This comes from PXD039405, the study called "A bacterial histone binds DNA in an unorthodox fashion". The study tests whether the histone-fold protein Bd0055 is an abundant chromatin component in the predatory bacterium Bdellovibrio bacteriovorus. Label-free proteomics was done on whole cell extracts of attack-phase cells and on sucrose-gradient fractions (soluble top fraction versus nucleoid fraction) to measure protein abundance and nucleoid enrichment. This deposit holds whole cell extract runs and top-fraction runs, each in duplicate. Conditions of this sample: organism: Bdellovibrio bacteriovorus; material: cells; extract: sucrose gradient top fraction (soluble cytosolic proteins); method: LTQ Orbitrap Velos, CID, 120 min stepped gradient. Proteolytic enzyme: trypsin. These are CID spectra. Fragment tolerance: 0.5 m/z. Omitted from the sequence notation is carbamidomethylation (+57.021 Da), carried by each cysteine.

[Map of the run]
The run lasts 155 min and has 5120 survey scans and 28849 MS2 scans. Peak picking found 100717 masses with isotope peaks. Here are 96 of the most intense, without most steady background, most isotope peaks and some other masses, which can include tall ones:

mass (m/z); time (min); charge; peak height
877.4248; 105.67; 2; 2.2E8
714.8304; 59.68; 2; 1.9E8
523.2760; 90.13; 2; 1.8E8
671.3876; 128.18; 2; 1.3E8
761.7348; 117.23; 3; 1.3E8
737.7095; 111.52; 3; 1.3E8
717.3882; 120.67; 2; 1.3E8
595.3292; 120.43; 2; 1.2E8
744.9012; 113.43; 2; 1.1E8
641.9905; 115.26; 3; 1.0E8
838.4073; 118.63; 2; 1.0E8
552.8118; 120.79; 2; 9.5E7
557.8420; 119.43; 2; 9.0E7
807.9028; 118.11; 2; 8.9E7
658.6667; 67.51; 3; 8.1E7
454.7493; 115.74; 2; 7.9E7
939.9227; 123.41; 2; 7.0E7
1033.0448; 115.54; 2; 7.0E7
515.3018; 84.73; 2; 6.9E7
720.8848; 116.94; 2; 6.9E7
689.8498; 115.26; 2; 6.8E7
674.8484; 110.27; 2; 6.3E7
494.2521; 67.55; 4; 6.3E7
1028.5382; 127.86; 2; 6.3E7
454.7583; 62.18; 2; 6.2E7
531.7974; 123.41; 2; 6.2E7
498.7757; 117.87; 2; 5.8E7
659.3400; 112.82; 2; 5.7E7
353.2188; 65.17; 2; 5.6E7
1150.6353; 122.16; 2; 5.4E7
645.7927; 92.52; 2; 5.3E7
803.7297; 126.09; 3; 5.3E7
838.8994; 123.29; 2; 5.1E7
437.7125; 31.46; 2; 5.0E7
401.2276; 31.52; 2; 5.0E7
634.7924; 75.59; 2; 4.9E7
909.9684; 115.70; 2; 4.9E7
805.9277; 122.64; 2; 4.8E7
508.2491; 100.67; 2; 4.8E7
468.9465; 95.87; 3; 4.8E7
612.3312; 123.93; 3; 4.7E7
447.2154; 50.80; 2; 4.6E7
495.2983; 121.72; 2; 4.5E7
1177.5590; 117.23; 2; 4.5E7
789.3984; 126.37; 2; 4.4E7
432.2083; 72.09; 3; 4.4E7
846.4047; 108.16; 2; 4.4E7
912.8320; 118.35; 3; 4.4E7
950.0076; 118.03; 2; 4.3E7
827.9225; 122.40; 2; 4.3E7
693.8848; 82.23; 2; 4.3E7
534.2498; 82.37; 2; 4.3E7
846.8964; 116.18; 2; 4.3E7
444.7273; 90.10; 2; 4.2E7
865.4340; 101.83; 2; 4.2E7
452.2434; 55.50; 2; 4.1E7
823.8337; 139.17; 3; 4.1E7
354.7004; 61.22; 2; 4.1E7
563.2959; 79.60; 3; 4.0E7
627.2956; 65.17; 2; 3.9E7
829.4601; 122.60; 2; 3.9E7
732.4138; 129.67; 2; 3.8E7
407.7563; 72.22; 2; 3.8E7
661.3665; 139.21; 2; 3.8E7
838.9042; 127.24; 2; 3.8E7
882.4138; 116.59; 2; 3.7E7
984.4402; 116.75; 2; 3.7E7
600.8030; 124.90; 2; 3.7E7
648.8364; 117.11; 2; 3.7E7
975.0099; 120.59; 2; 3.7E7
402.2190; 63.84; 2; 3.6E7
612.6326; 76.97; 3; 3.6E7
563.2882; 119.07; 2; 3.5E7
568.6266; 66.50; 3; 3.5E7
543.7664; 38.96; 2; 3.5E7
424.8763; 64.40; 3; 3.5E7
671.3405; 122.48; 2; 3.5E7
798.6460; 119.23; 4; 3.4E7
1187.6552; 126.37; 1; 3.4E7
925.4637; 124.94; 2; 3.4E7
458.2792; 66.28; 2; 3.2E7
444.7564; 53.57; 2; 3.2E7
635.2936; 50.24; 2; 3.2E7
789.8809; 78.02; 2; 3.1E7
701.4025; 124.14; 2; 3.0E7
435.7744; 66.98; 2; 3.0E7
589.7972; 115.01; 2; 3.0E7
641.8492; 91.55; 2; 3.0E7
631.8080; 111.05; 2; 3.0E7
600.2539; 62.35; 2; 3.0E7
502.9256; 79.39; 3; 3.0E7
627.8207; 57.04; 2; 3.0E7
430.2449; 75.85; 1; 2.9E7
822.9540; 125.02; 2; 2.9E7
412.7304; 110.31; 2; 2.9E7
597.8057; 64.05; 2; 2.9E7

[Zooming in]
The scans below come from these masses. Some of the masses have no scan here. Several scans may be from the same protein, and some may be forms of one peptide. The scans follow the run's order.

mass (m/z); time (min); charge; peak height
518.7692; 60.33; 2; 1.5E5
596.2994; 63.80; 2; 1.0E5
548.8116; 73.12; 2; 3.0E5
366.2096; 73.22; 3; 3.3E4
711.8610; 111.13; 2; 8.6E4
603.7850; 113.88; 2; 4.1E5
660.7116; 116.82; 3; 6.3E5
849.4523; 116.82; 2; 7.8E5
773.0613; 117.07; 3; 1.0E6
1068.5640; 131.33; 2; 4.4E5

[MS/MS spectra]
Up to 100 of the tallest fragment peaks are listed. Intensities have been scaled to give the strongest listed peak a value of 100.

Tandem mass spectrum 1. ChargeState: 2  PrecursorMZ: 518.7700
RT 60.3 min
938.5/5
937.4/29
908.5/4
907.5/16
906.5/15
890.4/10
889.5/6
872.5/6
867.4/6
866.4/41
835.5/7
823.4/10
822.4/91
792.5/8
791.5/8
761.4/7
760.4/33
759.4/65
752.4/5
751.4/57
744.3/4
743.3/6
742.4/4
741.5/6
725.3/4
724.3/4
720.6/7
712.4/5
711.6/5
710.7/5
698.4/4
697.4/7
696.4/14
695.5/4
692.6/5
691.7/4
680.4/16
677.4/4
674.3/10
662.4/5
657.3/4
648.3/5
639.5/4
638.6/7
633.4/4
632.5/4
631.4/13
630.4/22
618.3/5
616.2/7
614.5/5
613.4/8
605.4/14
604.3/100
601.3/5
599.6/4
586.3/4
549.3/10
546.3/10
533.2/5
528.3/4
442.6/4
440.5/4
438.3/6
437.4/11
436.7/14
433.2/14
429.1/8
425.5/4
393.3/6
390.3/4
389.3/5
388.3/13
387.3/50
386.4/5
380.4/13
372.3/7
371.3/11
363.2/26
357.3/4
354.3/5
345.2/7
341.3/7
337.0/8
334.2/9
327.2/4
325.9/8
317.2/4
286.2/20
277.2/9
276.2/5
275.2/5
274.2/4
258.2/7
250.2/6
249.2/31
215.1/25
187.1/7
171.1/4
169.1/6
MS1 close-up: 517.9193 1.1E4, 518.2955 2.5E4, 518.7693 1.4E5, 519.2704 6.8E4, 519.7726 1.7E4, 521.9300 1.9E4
Best match: VDAFIQSEK, 99%
Source protein: YdhG-like domain-containing protein (ydeI, Q6MNN3)
Assigned peaks:
m/z 187.1: a2
m/z 215.1: b2
m/z 276.2: y2
m/z 286.2: b3
m/z 363.2: y3
m/z 433.2: b4
m/z 528.3: b5-18
m/z 546.3: b5
m/z 586.3: y5-18
m/z 604.3: y5
m/z 605.4: y5 iso1
m/z 657.3: b6-17
m/z 674.3: b6
m/z 743.3: b7-18
m/z 751.4: y6
m/z 752.4: y6 iso1
m/z 822.4: y7
m/z 823.4: y7 iso1
m/z 872.5: b8-18
m/z 890.4: b8
m/z 937.4: y8
m/z 938.5: y8 iso1

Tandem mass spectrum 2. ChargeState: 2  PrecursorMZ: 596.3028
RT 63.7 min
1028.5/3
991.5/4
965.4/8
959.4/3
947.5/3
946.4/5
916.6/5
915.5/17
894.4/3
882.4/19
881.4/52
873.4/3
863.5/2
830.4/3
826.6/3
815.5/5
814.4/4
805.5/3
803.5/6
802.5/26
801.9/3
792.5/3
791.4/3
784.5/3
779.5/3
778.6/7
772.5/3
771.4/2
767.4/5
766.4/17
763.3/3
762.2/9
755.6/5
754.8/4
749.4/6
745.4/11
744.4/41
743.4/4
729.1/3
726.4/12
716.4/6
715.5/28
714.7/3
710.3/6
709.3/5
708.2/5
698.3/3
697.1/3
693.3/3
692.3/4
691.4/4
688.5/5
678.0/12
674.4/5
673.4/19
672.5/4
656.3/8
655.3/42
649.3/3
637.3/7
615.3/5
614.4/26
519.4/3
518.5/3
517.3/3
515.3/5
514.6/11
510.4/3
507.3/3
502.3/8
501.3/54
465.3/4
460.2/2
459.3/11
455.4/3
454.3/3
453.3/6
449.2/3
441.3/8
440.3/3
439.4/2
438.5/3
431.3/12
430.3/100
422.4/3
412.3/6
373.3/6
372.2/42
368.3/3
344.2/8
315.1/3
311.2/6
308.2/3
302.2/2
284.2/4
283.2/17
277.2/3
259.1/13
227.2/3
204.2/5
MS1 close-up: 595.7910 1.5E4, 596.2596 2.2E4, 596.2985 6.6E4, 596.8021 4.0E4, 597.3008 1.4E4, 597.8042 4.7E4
Best match: EM(ox)LSTLAPEGK, 95%
Source protein: Phosphonates-binding protein (B9G79_03830, A0A1Z3N5L2)
Assigned peaks:
m/z 204.2: y2
m/z 259.1: b2-18
m/z 277.2: b2
m/z 372.2: b3-18
m/z 373.3: b3-18 iso1
m/z 412.3: y4-18
m/z 430.3: y4
m/z 431.3: y4 iso1
m/z 449.2: a4
m/z 459.3: b4-18
m/z 460.2: b4-18 iso1
m/z 501.3: y5
m/z 502.3: y5 iso1
m/z 614.4: y6
m/z 615.3: y6 iso1
m/z 673.4: b6-18
m/z 674.4: b6-18 iso1
m/z 691.4: b6
m/z 715.5: y7
m/z 716.4: y7 iso1
m/z 744.4: b7-18
m/z 745.4: b7-18 iso1
m/z 802.5: y8
m/z 803.5: y8 iso1
m/z 915.5: y9
m/z 916.6: y9 iso1

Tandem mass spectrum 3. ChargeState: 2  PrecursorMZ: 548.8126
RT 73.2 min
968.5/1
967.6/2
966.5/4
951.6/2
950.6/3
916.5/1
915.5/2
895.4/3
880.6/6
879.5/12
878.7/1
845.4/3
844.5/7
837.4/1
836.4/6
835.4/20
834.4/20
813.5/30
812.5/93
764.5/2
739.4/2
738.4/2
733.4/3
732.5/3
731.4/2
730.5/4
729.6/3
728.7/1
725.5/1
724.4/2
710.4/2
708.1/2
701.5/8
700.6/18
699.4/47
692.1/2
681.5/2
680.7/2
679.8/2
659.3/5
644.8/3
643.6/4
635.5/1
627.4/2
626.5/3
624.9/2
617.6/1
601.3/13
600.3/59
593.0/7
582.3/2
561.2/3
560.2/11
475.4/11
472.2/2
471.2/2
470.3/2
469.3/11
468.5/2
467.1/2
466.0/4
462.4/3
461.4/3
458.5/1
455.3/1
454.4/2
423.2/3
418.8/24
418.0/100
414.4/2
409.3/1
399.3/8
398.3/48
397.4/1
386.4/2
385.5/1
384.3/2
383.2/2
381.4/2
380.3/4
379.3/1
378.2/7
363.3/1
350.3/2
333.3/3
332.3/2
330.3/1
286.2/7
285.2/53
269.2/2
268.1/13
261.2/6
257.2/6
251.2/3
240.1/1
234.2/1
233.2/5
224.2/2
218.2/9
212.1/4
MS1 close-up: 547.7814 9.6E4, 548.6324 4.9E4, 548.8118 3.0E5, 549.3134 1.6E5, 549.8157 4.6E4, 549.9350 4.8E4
Best match: FHLVPAVDAK, 99%
Source protein: Phosphonates-binding protein (B9G79_03830, A0A1Z3N5L2)
Assigned peaks:
m/z 218.2: y2
m/z 257.2: a2
m/z 268.1: b2-17
m/z 285.2: b2
m/z 380.3: b3-18
m/z 398.3: b3
m/z 399.3: b3 iso1
m/z 469.3: a4
m/z 475.4: y9^2+
m/z 582.3: y6-18
m/z 600.3: y6
m/z 601.3: y6 iso1
m/z 699.4: y7
m/z 700.6: y7 iso1
m/z 764.5: b7
m/z 812.5: y8
m/z 813.5: y8 iso1
m/z 879.5: b8
m/z 880.6: b8 iso1
m/z 950.6: b9
m/z 951.6: b9 iso1

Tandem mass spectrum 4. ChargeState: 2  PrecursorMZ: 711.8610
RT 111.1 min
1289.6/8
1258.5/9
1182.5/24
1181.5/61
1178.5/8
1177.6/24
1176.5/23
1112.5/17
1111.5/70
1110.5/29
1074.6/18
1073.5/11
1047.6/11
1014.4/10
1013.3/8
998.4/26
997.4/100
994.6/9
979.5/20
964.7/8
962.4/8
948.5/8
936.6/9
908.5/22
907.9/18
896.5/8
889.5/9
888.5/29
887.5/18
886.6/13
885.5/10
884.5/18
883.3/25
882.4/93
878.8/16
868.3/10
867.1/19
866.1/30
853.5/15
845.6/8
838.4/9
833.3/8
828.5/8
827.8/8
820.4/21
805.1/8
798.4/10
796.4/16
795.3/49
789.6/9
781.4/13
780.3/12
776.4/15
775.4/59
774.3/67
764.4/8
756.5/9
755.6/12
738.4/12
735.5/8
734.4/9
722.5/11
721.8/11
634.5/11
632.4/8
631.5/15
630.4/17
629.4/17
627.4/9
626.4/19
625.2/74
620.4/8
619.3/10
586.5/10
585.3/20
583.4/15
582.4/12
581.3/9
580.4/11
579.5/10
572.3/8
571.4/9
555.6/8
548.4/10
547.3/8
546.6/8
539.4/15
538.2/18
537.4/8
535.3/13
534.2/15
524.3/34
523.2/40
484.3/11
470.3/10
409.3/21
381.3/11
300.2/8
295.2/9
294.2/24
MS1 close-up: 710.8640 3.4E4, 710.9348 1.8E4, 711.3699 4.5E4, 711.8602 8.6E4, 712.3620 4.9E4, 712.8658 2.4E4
Best match: QIALDSGLSEDFK, 99%
Source protein: YdhG-like domain-containing protein (ydeI, Q6MNN3)
Assigned peaks:
m/z 294.2: y2
m/z 409.3: b4-17 or y3
m/z 523.2: b5-18
m/z 538.2: y4
m/z 625.2: y5
m/z 738.4: y6
m/z 781.4: b8-17
m/z 795.3: y7
m/z 796.4: y7 iso1
m/z 798.4: b8
m/z 882.4: y8
m/z 883.3: y8 iso1
m/z 997.4: y9
m/z 998.4: y9 iso1
m/z 1014.4: b10
m/z 1110.5: y10
m/z 1111.5: b11-18
m/z 1112.5: b11-18 iso1
m/z 1181.5: y11
m/z 1182.5: y11 iso1

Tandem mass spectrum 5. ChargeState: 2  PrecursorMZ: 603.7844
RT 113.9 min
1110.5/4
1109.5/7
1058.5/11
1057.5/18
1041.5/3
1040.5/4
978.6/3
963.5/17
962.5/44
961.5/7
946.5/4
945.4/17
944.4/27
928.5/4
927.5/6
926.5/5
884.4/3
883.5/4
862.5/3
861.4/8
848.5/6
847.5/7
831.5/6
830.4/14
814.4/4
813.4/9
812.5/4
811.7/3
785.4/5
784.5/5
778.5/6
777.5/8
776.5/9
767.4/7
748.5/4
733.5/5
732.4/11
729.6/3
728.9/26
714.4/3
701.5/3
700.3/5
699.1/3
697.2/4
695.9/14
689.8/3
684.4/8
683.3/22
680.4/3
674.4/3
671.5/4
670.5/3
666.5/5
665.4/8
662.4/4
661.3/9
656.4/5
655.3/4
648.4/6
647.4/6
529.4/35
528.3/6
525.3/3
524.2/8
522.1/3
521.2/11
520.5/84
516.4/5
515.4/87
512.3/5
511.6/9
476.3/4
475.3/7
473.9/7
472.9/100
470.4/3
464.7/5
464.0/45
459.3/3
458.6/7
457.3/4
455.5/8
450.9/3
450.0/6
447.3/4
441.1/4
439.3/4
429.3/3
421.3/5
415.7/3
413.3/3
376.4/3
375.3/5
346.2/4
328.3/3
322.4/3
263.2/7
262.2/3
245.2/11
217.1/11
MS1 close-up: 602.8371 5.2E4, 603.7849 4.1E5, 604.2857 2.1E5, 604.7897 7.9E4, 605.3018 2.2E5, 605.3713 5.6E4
Best match: no peptide assigned

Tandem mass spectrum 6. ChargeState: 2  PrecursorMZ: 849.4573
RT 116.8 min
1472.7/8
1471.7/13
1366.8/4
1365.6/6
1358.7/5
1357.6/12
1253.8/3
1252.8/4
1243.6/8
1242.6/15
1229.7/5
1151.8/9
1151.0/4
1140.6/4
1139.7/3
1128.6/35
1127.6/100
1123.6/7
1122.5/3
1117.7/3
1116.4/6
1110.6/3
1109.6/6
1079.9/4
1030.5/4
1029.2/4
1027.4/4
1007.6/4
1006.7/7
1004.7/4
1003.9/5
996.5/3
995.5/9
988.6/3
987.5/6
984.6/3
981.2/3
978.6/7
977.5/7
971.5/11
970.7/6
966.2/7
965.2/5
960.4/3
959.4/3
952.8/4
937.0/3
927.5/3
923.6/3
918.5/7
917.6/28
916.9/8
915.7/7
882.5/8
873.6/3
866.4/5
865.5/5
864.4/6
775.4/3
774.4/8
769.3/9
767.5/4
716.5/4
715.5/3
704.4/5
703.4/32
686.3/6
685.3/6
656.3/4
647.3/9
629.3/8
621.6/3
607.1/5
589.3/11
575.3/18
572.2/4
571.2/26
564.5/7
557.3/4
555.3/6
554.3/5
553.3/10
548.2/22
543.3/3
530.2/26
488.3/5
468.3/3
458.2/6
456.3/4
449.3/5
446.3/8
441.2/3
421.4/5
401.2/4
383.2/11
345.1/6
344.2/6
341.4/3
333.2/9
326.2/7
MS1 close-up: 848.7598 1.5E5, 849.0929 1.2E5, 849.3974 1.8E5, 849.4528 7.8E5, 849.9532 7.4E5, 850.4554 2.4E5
Best match: ILNDDPLTLQEIGEK, 99%
Source protein: RNA polymerase sigma factor (rp32, Q6MI57)
Assigned peaks:
m/z 333.2: y3
m/z 446.3: y4
m/z 456.3: b4
m/z 543.3: a5
m/z 553.3: b5-18
m/z 557.3: y5-18
m/z 571.2: b5
m/z 572.2: b5 iso1
m/z 575.3: y5
m/z 685.3: y6-18
m/z 703.4: y6
m/z 704.4: y6 iso1
m/z 864.4: b8-18
m/z 882.5: b8
m/z 917.6: y8
m/z 918.5: y8 iso1
m/z 977.5: b9-18
m/z 978.6: b9-17
m/z 995.5: b9
m/z 996.5: b9 iso1
m/z 1030.5: y9
m/z 1109.6: y10-18
m/z 1123.6: b10
m/z 1127.6: y10
m/z 1128.6: y10 iso1
m/z 1242.6: y11
m/z 1243.6: y11 iso1
m/z 1357.6: y12
m/z 1358.7: y12 iso1
m/z 1365.6: b12
m/z 1366.8: b12 iso1
m/z 1471.7: y13
m/z 1472.7: y13 iso1

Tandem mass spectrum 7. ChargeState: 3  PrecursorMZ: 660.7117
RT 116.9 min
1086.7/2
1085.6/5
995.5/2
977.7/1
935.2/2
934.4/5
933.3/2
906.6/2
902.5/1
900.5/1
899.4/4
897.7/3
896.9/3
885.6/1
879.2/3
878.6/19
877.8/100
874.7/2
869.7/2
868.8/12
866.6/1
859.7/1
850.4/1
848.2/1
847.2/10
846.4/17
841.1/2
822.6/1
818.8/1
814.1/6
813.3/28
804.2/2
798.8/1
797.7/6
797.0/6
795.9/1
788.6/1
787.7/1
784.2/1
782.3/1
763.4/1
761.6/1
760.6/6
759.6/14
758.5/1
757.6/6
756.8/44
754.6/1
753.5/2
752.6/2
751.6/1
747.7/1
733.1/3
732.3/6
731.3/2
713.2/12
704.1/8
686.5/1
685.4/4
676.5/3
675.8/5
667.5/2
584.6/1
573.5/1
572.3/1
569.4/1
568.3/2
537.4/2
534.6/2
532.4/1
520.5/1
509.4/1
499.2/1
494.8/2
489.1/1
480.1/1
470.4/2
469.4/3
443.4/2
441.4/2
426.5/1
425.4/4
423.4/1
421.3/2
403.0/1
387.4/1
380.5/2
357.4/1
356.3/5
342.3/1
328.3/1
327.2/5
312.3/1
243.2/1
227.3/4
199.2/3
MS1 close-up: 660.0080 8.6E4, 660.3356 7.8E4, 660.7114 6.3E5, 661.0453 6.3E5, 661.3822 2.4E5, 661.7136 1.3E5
Best match: IIELSEPIPNDPIVFRK, 99%
Source protein: Phosphonates-binding protein (B9G79_03830, A0A1Z3N5L2)
Assigned peaks:
m/z 199.2: a2
m/z 227.3: b2
m/z 356.3: b3
m/z 357.4: b3 iso1
m/z 380.5: y6^2+
m/z 469.4: b4
m/z 667.5: b6-18
m/z 685.4: b6
m/z 686.5: b6 iso1
m/z 713.2: y12^2+
m/z 756.8: y13^2+
m/z 759.6: y6
m/z 760.6: y6 iso1
m/z 813.3: y14^2+
m/z 868.8: y15-18^2+
m/z 874.7: y7
m/z 877.8: y15^2+
m/z 1085.6: y9
m/z 1086.7: y9 iso1

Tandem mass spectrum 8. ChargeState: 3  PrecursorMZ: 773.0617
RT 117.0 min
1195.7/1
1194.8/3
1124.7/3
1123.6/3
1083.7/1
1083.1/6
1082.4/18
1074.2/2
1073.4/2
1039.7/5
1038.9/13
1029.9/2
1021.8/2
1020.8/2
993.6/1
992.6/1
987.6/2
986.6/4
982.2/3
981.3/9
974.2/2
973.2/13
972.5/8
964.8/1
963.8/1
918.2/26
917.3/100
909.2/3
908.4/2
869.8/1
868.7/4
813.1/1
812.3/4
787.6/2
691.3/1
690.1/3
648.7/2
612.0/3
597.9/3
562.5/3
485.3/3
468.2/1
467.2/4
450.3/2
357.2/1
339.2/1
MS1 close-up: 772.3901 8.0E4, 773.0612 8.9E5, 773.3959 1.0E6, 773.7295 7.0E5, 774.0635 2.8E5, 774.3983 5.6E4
Best match: GPSDQPLDEALAHNEQLEILK, 99%
Source protein: RNA polymerase sigma factor (rp32, Q6MI57)
Assigned peaks:
m/z 467.2: b5-18
m/z 468.2: b5-18 iso1
m/z 485.3: b5
m/z 690.1: y12^2+
m/z 812.3: y14^2+
m/z 868.7: y15^2+
m/z 917.3: y16^2+
m/z 973.2: b18^2+
m/z 981.3: y17^2+
m/z 986.6: y8
m/z 987.6: y8 iso1
m/z 1038.9: y18^2+
m/z 1082.4: y19^2+
m/z 1194.8: y10
m/z 1195.7: y10 iso1

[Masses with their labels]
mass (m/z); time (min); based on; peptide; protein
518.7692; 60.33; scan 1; VDAFIQSEK; ydeI
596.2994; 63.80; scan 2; EM(ox)LSTLAPEGK; Phosphonates-binding protein (A0A1Z3N5L2)
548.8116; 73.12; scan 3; FHLVPAVDAK; Phosphonates-binding protein (A0A1Z3N5L2)
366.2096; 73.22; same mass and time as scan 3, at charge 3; FHLVPAVDAK; Phosphonates-binding protein (A0A1Z3N5L2)
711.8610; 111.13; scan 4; QIALDSGLSEDFK; ydeI
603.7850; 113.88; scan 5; unknown; -
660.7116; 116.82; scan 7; IIELSEPIPNDPIVFRK; Phosphonates-binding protein (A0A1Z3N5L2)
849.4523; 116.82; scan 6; ILNDDPLTLQEIGEK; rp32
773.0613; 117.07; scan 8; GPSDQPLDEALAHNEQLEILK; rp32
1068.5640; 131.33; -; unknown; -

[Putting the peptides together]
- Scans 1 and 4: 2 peptides of YdhG-like domain-containing protein (ydeI, Q6MNN3). These scans cover residues 8-16 and 27-39 of its 197 residues.
- Scans 2, 3 and 7: 3 peptides of Phosphonates-binding protein (B9G79_03830, A0A1Z3N5L2). These scans cover residues 35-44, 222-238 and 287-297 of its 297 residues.
- Scans 6 and 8: 2 peptides of RNA polymerase sigma factor (rp32, Q6MI57). These scans cover residues 288-308 and 330-344 of its 373 residues.